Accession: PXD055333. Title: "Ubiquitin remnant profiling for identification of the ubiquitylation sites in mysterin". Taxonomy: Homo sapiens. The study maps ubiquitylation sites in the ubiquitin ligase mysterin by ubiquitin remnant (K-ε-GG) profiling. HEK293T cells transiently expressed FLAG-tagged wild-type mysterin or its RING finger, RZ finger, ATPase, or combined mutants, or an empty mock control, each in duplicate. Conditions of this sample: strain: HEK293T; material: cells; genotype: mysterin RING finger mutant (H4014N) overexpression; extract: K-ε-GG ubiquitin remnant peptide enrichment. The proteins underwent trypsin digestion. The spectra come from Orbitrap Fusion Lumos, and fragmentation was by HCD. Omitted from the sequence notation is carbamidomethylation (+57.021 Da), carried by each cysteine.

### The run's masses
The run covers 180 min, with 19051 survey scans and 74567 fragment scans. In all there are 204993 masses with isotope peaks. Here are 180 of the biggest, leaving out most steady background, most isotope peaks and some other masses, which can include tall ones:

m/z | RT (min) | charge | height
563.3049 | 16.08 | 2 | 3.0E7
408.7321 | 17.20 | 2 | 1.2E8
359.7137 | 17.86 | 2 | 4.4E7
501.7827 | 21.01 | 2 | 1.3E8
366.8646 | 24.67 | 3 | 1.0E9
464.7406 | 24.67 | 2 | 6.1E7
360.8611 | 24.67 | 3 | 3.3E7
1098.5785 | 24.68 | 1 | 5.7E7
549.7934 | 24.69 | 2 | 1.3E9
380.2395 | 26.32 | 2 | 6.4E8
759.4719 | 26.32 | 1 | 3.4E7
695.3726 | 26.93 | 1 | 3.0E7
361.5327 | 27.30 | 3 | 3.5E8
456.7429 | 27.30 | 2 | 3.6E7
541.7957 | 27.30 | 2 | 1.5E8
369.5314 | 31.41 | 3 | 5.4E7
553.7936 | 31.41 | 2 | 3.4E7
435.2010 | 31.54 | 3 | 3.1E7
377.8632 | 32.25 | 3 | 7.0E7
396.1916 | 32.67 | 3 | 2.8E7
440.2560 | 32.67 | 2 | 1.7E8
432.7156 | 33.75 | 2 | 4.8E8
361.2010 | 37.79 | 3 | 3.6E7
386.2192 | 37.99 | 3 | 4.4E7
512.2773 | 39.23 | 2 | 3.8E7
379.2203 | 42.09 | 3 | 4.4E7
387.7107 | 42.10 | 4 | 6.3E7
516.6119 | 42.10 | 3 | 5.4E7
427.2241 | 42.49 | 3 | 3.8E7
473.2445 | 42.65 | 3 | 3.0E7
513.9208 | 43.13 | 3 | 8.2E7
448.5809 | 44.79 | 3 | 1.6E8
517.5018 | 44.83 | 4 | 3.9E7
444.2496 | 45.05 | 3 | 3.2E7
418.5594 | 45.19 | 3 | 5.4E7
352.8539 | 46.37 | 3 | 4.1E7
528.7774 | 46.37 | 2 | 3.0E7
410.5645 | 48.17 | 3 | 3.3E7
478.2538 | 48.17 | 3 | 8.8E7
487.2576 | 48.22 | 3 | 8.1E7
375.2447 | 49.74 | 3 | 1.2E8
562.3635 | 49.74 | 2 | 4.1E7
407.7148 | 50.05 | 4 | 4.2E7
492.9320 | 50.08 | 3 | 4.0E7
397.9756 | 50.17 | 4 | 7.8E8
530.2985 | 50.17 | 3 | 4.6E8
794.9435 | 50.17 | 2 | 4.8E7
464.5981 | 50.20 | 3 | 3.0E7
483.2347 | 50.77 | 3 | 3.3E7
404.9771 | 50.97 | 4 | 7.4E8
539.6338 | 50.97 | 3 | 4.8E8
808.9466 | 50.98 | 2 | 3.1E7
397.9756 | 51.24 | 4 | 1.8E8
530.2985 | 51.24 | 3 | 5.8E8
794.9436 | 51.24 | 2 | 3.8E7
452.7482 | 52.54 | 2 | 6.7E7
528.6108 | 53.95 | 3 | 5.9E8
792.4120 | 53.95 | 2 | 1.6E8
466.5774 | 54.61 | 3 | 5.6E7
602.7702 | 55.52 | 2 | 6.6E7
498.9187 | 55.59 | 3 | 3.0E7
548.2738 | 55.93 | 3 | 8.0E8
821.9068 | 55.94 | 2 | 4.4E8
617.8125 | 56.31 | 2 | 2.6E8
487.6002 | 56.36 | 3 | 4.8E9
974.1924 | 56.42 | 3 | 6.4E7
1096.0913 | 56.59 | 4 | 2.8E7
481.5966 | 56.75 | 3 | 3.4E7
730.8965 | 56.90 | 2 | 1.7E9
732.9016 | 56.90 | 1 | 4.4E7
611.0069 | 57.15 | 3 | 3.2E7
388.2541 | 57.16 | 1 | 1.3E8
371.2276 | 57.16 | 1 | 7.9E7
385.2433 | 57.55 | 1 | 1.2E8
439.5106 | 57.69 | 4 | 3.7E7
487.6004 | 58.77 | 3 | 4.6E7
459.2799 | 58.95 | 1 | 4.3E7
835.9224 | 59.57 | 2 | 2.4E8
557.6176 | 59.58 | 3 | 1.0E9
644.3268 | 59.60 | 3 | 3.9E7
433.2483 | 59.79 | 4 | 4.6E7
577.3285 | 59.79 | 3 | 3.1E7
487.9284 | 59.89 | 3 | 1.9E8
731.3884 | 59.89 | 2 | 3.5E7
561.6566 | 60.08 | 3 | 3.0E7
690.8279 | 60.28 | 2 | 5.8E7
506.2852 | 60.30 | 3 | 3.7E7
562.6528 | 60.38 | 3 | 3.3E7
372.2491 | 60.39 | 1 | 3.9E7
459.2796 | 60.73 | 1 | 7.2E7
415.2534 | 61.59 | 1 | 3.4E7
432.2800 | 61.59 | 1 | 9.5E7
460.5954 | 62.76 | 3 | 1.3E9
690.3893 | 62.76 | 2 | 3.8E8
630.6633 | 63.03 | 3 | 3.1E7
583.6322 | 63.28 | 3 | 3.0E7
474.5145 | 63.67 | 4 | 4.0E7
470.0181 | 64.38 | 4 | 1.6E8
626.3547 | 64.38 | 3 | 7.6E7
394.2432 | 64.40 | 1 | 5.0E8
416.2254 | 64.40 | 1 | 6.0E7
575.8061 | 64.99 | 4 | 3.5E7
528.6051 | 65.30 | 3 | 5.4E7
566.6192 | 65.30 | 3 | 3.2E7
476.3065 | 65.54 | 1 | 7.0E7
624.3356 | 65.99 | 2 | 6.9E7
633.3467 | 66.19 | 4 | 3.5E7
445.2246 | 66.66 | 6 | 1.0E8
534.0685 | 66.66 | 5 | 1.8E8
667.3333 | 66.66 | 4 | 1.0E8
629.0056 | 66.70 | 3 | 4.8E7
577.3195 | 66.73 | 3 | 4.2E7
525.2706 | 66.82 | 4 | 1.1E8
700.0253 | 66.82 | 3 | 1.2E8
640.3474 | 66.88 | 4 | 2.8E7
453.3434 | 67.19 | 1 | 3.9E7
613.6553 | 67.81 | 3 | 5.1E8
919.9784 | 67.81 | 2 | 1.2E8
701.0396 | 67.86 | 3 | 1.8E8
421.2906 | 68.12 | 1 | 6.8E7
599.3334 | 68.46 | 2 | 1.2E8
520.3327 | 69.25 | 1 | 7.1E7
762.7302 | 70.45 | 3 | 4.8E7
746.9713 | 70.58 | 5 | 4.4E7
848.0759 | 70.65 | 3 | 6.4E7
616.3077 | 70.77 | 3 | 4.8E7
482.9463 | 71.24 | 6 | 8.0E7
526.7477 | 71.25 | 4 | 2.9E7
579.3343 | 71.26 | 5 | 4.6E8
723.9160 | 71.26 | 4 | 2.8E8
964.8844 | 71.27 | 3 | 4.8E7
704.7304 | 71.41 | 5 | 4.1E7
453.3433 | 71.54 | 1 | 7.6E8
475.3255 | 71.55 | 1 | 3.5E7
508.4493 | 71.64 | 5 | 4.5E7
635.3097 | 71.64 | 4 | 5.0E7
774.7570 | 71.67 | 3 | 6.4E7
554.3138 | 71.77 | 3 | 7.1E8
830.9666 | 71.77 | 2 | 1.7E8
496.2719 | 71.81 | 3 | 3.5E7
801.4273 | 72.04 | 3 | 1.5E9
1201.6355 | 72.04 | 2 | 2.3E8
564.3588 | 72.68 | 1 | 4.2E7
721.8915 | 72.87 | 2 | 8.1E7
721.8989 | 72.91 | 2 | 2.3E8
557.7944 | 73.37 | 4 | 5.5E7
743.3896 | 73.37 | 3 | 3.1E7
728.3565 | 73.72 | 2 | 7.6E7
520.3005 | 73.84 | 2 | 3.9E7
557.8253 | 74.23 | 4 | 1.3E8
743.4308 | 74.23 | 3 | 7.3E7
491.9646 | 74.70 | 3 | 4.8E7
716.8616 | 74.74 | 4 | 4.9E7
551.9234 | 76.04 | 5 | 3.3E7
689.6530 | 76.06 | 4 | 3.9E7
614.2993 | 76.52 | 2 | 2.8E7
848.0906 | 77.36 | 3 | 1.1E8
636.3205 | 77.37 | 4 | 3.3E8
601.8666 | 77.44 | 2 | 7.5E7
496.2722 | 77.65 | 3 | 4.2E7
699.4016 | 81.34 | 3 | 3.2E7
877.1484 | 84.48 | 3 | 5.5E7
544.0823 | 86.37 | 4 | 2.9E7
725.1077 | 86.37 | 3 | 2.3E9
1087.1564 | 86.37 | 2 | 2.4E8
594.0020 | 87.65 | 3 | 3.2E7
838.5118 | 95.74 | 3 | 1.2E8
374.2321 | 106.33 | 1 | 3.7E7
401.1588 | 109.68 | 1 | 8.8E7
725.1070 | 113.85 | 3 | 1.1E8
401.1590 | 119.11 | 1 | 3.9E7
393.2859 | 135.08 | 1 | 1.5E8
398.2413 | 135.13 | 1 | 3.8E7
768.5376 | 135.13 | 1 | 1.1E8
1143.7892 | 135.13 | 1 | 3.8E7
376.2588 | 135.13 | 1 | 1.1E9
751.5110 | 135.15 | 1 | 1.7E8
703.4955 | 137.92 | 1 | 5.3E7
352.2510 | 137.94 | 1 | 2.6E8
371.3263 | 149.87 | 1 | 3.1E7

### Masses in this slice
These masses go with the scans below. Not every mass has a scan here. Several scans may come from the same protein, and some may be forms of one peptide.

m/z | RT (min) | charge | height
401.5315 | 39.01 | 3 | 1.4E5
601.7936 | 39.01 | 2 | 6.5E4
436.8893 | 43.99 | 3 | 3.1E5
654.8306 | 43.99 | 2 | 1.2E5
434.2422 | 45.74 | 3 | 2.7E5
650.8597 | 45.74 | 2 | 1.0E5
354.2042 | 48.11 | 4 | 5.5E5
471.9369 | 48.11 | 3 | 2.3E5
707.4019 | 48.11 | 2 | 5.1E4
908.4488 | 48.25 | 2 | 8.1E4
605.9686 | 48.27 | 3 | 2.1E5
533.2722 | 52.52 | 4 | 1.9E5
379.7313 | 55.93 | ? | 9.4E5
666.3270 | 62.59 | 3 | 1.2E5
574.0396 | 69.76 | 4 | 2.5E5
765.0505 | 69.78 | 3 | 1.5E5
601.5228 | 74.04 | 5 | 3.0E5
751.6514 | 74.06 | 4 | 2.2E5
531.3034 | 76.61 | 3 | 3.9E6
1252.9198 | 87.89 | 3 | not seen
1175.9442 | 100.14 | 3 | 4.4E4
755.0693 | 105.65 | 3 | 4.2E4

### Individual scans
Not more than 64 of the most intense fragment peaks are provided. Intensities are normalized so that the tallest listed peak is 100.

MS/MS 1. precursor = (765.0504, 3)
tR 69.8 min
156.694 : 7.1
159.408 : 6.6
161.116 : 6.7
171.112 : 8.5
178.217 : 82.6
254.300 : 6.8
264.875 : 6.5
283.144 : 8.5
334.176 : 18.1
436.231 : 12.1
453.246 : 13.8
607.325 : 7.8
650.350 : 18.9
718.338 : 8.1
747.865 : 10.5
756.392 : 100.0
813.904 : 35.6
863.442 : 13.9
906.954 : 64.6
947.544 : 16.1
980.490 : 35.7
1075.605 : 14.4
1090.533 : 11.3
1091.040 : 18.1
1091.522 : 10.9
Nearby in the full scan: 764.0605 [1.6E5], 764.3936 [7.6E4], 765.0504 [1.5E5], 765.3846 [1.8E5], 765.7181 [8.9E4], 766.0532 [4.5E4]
Matched peaks:
- 171.11: b2
- 334.18: b3
- 436.23: y3
- 650.35: y10^2+
- 756.39: y12^2+
- 813.90: y13^2+
- 863.44: y14^2+
- 906.95: y15^2+
- 947.54: y7
- 980.49: y16^2+
- 1075.61: y8
- 1090.53: y18^2+
- 1091.04: y18^2+ 13C
Assignment: LGYFSVDPDSHQGK[GG]LVFNR (0.99)
Protein: Glutamine--tRNA ligase (QARS1, P47897)

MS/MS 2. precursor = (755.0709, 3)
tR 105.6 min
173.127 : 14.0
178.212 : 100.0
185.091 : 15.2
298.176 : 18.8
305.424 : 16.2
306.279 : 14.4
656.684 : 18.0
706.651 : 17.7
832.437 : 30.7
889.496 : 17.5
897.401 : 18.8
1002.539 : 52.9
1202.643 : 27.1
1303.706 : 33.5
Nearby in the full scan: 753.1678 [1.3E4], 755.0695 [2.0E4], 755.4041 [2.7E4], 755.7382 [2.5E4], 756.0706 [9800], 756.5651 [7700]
Matched peaks:
- 185.09: b2
- 298.18: b3
- 832.44: y6
- 1002.54: y8
- 1202.64: y10
- 1303.71: y11
Assignment: [Acetyl]-AALDSLSLFTSLGLSEQK[GG]AR (0.90)
Protein: Glutamine--tRNA ligase (QARS1, P47897)

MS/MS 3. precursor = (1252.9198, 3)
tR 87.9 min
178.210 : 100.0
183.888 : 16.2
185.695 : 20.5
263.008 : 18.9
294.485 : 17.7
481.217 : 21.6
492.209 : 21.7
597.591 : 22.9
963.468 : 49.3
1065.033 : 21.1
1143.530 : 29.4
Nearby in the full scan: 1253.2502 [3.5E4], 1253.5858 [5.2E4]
Matched peaks:
- 492.21: b4
- 963.47: y15^2+
- 1143.53: y9
Assignment: YEQAIQCYTEAISLCPTEK[GG]NVDLSTFYQNR selected as M+1 (0.60)
Protein: Mitochondrial import receptor subunit TOM70 (TOMM70, O94826), if the peptide is right

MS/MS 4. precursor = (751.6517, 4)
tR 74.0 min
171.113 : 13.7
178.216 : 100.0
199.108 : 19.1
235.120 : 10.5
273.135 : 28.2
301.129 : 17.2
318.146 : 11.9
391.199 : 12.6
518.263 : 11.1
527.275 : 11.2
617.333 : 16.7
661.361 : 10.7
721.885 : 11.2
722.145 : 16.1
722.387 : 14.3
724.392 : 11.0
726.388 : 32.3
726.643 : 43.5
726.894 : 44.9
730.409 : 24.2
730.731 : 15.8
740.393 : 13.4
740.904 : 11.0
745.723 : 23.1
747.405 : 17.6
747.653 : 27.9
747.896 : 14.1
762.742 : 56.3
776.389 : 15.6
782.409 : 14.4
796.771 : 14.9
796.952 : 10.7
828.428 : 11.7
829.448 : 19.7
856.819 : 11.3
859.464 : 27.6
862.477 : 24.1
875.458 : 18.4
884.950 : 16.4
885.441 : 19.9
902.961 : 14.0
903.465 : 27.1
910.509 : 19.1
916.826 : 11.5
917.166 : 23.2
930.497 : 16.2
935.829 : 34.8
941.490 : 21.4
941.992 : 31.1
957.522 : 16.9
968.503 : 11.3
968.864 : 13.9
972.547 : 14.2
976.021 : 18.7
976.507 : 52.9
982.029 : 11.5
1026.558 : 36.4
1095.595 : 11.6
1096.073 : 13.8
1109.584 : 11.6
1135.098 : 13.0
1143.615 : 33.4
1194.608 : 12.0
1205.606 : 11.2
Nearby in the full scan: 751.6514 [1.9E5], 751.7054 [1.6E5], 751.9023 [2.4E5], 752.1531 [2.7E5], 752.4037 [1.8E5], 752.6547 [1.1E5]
Matched peaks:
- 171.11: a2
- 199.11: b2
- 318.15: internal PGY
- 518.26: b5
- 527.28: b10^2+
- 617.33: b6
- 726.39: y25^4+
- 726.64: y25^4+ 13C
- 726.89: y25^4+ 13C2
- 730.41: y7
- 740.39: y12^2+
- 747.41: p-NH3^4+
- 747.65: p-NH3^4+ 13C
- 762.74: y19^3+
- 796.95: y13^2+
- 829.45: y21^3+
- 859.46: y8
- 862.48: y22^3+
- 875.46: b15-NH3^2+
- 910.51: y15^2+
- 916.83: y23^3+
- 917.17: y23^3+ 13C
- 935.83: y24^3+
- 972.55: y9
- 976.02: y16^2+
- 1026.56: y17^2+
- 1135.10: y19-NH3^2+
- 1143.62: y19^2+
Assignment: TPGYVVTPHTMNLLK[GG]QHLEITGGQVR (0.99)
Protein: Glutamine--tRNA ligase (QARS1, P47897)

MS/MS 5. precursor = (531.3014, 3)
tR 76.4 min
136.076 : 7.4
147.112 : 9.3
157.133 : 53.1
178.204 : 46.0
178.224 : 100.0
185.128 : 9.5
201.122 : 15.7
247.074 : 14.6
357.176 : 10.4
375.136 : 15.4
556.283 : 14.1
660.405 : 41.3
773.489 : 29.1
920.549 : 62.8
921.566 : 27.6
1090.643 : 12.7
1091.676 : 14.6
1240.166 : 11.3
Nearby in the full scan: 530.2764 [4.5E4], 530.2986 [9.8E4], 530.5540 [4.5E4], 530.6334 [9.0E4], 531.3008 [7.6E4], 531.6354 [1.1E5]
Matched peaks:
- 147.11: y1
- 157.13: a2
- 185.13: b2
- 247.07: internal MD
- 357.18: internal DAGI
- 375.14: internal MDAG
- 660.41: y5
- 773.49: y6
- 920.55: y7
- 1090.64: y9
Assignment: AIMDAGIFITK[GG]AVK (0.90)
Protein: Phosphatidylinositol-3,5-bisphosphate 3-phosphatase MTMR8 (MTMR8, Q96EF0)

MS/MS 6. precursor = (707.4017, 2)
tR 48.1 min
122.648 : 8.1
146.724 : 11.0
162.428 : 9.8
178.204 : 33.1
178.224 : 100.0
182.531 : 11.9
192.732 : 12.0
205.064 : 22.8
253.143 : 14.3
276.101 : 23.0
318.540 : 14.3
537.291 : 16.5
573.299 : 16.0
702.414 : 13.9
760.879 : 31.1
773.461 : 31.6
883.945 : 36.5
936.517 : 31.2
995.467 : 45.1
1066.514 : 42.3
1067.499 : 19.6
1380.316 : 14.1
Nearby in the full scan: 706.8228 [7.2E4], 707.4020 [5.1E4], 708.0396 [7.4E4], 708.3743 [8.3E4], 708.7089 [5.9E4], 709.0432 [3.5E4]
Matched peaks:
- 537.29: y8^2+
- 702.41: y5
- 773.46: y6
- 936.52: y7
Assignment: LNLHYAVVSK[GG]R (0.90)
Protein: Glutamine--tRNA ligase (QARS1, P47897)

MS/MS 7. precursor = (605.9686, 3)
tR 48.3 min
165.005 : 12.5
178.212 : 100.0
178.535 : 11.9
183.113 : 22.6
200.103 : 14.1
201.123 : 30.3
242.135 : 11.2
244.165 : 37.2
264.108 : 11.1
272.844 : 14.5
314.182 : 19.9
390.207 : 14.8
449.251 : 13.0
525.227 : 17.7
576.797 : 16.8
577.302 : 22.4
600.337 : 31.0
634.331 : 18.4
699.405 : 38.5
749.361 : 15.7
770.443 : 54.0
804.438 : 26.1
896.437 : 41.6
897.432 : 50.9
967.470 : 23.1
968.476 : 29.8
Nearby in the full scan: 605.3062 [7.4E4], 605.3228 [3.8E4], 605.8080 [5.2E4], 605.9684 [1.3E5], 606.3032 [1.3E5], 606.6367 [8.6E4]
Matched peaks:
- 201.12: a2
- 244.17: y2
- 525.23: b5-H2O
- 600.34: y5
- 699.41: y6
- 770.44: y7
Assignment: EVAQDCTK[GG]AVELNPK (0.90)
Protein: Mitochondrial import receptor subunit TOM70 (TOMM70, O94826)

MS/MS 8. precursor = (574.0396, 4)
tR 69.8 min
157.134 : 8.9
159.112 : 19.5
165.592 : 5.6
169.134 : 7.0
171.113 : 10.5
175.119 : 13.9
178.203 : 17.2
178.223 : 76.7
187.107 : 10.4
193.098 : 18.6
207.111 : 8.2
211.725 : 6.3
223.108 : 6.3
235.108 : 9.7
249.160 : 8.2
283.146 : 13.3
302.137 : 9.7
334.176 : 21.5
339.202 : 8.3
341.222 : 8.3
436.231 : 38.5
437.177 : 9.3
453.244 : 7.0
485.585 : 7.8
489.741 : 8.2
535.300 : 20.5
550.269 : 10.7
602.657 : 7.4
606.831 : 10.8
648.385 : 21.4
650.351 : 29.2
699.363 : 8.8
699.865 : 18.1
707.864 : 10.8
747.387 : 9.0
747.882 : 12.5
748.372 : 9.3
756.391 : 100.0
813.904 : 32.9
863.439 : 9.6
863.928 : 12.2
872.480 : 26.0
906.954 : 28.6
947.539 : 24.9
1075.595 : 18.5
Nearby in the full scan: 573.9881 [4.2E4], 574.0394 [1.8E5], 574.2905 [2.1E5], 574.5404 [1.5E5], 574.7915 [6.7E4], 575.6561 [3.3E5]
The same neutral mass as scan 1, in a different charge state and at about the same time. Recurring here: that scan's y3, y7, y8, y10^2+, y12^2+, y13^2+, y14^2+ and y15^2+.
Matched peaks:
- 159.11: internal SV-CO
- 171.11: b2
- 175.12: y1
- 187.11: internal SV
- 207.11: internal FS-CO
- 235.11: internal FS
- 302.14: internal SVD
- 334.18: b3
- 436.23: y3
- 437.18: internal PDSH
- 535.30: y4
- 550.27: b5-H2O
- 606.83: y9^2+
- 648.39: y5
- 650.35: y10^2+
- 707.86: y11^2+
- 747.39: y12-H2O^2+
- 747.88: y12-NH3^2+
- 756.39: y12^2+
- 813.90: y13^2+
- 863.44: y14^2+
- 906.95: y15^2+
- 947.54: y7
- 1075.60: y8
Assignment: LGYFSVDPDSHQGK[GG]LVFNR (0.99)
Protein: Glutamine--tRNA ligase (QARS1, P47897)

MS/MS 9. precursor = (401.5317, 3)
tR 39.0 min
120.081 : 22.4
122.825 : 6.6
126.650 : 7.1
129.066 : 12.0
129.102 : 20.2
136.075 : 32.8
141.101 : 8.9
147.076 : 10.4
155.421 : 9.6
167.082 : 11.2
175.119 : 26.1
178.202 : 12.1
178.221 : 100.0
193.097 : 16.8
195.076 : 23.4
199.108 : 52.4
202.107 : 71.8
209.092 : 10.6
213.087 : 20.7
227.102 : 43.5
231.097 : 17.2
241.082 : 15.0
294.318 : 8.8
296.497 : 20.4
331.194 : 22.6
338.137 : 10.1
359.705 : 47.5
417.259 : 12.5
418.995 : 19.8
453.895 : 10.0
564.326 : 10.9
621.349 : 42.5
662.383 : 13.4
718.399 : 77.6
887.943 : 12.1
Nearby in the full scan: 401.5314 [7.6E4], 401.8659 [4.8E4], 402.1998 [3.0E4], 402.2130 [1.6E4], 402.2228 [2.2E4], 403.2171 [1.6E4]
Matched peaks:
- 120.08: imm. F
- 175.12: y1
- 231.10: a2
- 241.08: b2-H2O
- 338.14: b3-H2O
- 359.71: y5^2+
- 417.26: y2
- 564.33: y3
- 621.35: y4
- 718.40: y5
Assignment: EEPEPGFK[GG]R (0.99)
Protein: Glutamine--tRNA ligase (QARS1, P47897)

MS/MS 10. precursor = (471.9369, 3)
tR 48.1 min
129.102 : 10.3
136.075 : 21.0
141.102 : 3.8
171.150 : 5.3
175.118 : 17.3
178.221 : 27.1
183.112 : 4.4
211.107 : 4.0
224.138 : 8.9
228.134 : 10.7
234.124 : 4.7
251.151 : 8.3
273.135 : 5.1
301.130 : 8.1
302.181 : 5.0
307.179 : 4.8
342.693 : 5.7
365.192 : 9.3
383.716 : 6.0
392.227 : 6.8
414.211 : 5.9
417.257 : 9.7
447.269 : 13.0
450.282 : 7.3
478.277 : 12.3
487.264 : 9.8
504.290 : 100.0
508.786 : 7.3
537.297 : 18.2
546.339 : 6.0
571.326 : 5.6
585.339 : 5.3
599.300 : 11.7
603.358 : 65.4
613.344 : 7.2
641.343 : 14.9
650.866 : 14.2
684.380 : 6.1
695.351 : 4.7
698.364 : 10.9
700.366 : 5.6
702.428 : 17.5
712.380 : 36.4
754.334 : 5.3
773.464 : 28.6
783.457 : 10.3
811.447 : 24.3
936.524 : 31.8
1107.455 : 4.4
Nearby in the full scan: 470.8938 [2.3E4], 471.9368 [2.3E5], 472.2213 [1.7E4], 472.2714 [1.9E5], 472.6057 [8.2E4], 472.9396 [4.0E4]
The same neutral mass as scan 6, at another charge and at about the same time. Shared peaks include that scan's y5, y6, y7 and y8^2+.
Matched peaks:
- 136.08: imm. Y
- 175.12: y1
- 211.11: b2-NH3
- 228.13: b2
- 251.15: internal LH
- 273.14: internal HY-CO
- 301.13: internal HY
- 302.18: y4^2+
- 365.19: internal NLH
- 414.21: internal LHY
- 417.26: y2
- 450.28: a4
- 478.28: b4
- 487.26: y3-NH3
- 504.29: y3
- 537.30: y8^2+
- 603.36: y4
- 613.34: a5
- 641.34: b5
- 650.87: y10^2+
- 684.38: a6
- 695.35: b6-NH3
- 702.43: y5
- 712.38: b6
- 773.46: y6
- 783.46: a7
- 811.45: b7
- 936.52: y7
Assignment: LNLHYAVVSK[GG]R (0.99)
Protein: Glutamine--tRNA ligase (QARS1, P47897)

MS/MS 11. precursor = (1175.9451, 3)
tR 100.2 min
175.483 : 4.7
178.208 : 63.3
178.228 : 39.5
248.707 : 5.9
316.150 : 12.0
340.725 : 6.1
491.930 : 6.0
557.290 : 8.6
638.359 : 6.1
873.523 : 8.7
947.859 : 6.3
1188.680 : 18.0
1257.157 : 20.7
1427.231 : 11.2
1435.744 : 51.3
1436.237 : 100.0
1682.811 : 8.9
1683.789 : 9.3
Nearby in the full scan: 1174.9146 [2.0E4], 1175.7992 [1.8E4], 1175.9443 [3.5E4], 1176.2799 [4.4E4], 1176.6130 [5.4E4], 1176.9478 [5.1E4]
Matched peaks:
- 316.15: b3
- 557.29: b5
- 638.36: b6-H2O
- 873.52: y7
- 1188.68: y10
- 1427.23: y24-NH3^2+
- 1435.74: y24^2+
- 1436.24: y24^2+ 13C
Assignment: SLDIQVPNFPADETK[GG]GFHQVPFAPIVFIER (0.60)
Protein: Glutamine--tRNA ligase (QARS1, P47897), if the peptide is right

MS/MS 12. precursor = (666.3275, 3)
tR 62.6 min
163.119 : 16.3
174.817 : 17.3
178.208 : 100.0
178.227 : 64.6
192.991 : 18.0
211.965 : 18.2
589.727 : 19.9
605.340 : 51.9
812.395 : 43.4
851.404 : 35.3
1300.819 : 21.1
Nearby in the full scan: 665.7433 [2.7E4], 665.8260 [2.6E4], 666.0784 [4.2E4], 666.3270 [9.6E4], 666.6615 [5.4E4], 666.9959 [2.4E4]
Matched peaks:
- 605.34: y5
- 812.40: y14^2+
- 851.40: y7
Assignment: MK[GG]LVMEDGKMDPVAYR (0.50); else MKLVMEDGK[GG]MDPVAYR (0.10)
Protein: Glutamine--tRNA ligase (QARS1, P47897), if the peptide is right

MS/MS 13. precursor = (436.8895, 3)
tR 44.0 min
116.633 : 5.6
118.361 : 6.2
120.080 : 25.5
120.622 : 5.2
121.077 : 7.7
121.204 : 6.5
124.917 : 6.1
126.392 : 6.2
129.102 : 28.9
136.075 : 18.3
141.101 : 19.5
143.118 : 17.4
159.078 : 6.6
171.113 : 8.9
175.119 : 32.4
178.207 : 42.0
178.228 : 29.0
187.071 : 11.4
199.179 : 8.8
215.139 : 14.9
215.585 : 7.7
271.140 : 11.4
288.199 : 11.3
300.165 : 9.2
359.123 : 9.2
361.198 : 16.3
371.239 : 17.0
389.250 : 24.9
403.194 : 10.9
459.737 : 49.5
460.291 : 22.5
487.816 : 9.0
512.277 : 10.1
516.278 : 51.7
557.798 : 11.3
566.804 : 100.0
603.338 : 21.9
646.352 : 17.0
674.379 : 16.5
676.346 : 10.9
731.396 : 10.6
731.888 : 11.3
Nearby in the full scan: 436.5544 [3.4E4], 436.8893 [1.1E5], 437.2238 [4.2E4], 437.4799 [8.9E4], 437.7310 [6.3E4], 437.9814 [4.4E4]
Matched peaks:
- 120.08: imm. F
- 175.12: y1
- 288.20: y2
- 300.17: b2
- 371.24: y3-H2O
- 389.25: y3
- 460.29: y4
- 646.35: y6
Assignment: GK[GG]FSEGEATLR (0.99)
Protein: Glutamine--tRNA ligase (QARS1, P47897)

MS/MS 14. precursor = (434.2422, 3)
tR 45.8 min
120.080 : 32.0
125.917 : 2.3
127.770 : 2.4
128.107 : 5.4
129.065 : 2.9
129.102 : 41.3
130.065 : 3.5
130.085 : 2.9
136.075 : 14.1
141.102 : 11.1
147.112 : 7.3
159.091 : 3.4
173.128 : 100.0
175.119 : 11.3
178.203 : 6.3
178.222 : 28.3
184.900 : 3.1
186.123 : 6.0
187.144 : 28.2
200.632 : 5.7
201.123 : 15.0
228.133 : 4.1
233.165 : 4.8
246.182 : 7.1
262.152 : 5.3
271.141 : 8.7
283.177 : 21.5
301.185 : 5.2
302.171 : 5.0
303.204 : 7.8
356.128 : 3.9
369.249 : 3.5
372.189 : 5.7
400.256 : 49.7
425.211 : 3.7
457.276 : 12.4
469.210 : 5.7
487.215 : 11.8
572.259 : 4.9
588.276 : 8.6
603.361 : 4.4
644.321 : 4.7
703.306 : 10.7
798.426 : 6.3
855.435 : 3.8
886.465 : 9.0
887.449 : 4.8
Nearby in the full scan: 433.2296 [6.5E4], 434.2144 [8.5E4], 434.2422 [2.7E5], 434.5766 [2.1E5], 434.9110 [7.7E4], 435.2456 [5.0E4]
Matched peaks:
- 173.13: a2
- 200.63: y4^2+
- 201.12: b2
- 246.18: y2
- 283.18: internal PGK
- 302.17: b3
- 303.20: y3
- 400.26: y4
- 457.28: internal TLK[GG]
- 487.22: internal K[GG]ED
- 644.32: y6
- 886.47: y7
Assignment: TVTLK[GG]EDPGKV (0.99)
Protein: Glutamine--tRNA ligase (QARS1, P47897)

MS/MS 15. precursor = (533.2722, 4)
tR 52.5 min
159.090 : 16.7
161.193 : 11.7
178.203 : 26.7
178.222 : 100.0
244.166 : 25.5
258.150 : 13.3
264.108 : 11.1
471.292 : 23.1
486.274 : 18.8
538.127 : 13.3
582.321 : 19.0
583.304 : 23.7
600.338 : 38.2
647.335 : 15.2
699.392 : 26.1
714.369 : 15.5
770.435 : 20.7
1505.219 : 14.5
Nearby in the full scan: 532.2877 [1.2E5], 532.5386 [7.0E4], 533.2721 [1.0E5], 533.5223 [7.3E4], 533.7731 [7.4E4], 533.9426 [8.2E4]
Against scan 7, this peptide measures about 314.18 Da heavier. Recurring here: scan 7's y2, y5, y6 and y7.
Matched peaks:
- 159.09: imm. W
- 244.17: y2
- 471.29: y4
- 582.32: y5-H2O
- 583.30: y5-NH3
- 600.34: y5
- 699.39: y6
- 770.44: y7
Assignment: WKEVAQDCTK[GG]AVELNPK (0.65); else WK[GG]EVAQDCTKAVELNPK (0.25)
Protein: Mitochondrial import receptor subunit TOM70 (TOMM70, O94826)

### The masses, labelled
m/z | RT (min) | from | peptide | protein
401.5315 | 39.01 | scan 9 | EEPEPGFK[GG]R | QARS1
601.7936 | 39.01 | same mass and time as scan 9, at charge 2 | EEPEPGFK[GG]R | QARS1
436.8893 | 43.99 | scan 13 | GK[GG]FSEGEATLR | QARS1
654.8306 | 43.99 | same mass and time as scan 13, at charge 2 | GK[GG]FSEGEATLR | QARS1
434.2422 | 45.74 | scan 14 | TVTLK[GG]EDPGKV | QARS1
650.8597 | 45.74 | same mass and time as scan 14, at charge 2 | TVTLK[GG]EDPGKV | QARS1
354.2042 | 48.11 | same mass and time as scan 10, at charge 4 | LNLHYAVVSK[GG]R | QARS1
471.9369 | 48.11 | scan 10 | LNLHYAVVSK[GG]R | QARS1
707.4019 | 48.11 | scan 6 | LNLHYAVVSK[GG]R | QARS1
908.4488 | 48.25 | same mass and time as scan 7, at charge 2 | EVAQDCTK[GG]AVELNPK | TOMM70
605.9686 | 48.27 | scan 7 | EVAQDCTK[GG]AVELNPK | TOMM70
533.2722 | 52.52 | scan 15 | WKEVAQDCTK[GG]AVELNPK (site uncertain) | TOMM70
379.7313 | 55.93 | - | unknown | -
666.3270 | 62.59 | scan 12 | MK[GG]LVMEDGKMDPVAYR (uncertain) | QARS1, if the peptide is right
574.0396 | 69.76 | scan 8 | LGYFSVDPDSHQGK[GG]LVFNR | QARS1
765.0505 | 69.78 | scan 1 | LGYFSVDPDSHQGK[GG]LVFNR | QARS1
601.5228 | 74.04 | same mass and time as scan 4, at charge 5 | TPGYVVTPHTMNLLK[GG]QHLEITGGQVR | QARS1
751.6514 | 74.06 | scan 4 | TPGYVVTPHTMNLLK[GG]QHLEITGGQVR | QARS1
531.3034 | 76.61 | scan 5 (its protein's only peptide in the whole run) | AIMDAGIFITK[GG]AVK | MTMR8 (rests on one peptide)
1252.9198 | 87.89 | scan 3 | YEQAIQCYTEAISLCPTEK[GG]NVDLSTFYQNR selected as M+1 (uncertain) | TOMM70, if the peptide is right
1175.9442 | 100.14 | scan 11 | SLDIQVPNFPADETK[GG]GFHQVPFAPIVFIER (uncertain) | QARS1, if the peptide is right
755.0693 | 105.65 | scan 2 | [Acetyl]-AALDSLSLFTSLGLSEQK[GG]AR | QARS1

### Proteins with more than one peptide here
- Scans 1, 2, 4, 6, 8, 9, 10, 13 and 14: 7 peptides of Glutamine--tRNA ligase (QARS1, P47897). These scans cover residues 2-21, 240-265, 393-403, 487-497, 621-629 and 746-775 of its 775 residues. Scans 11 and 12 may belong here too.
- Scans 7 and 15: 2 peptides of Mitochondrial import receptor subunit TOM70 (TOMM70, O94826). These scans cover residues 169-185 of its 608 residues. Scan 3 may belong here too.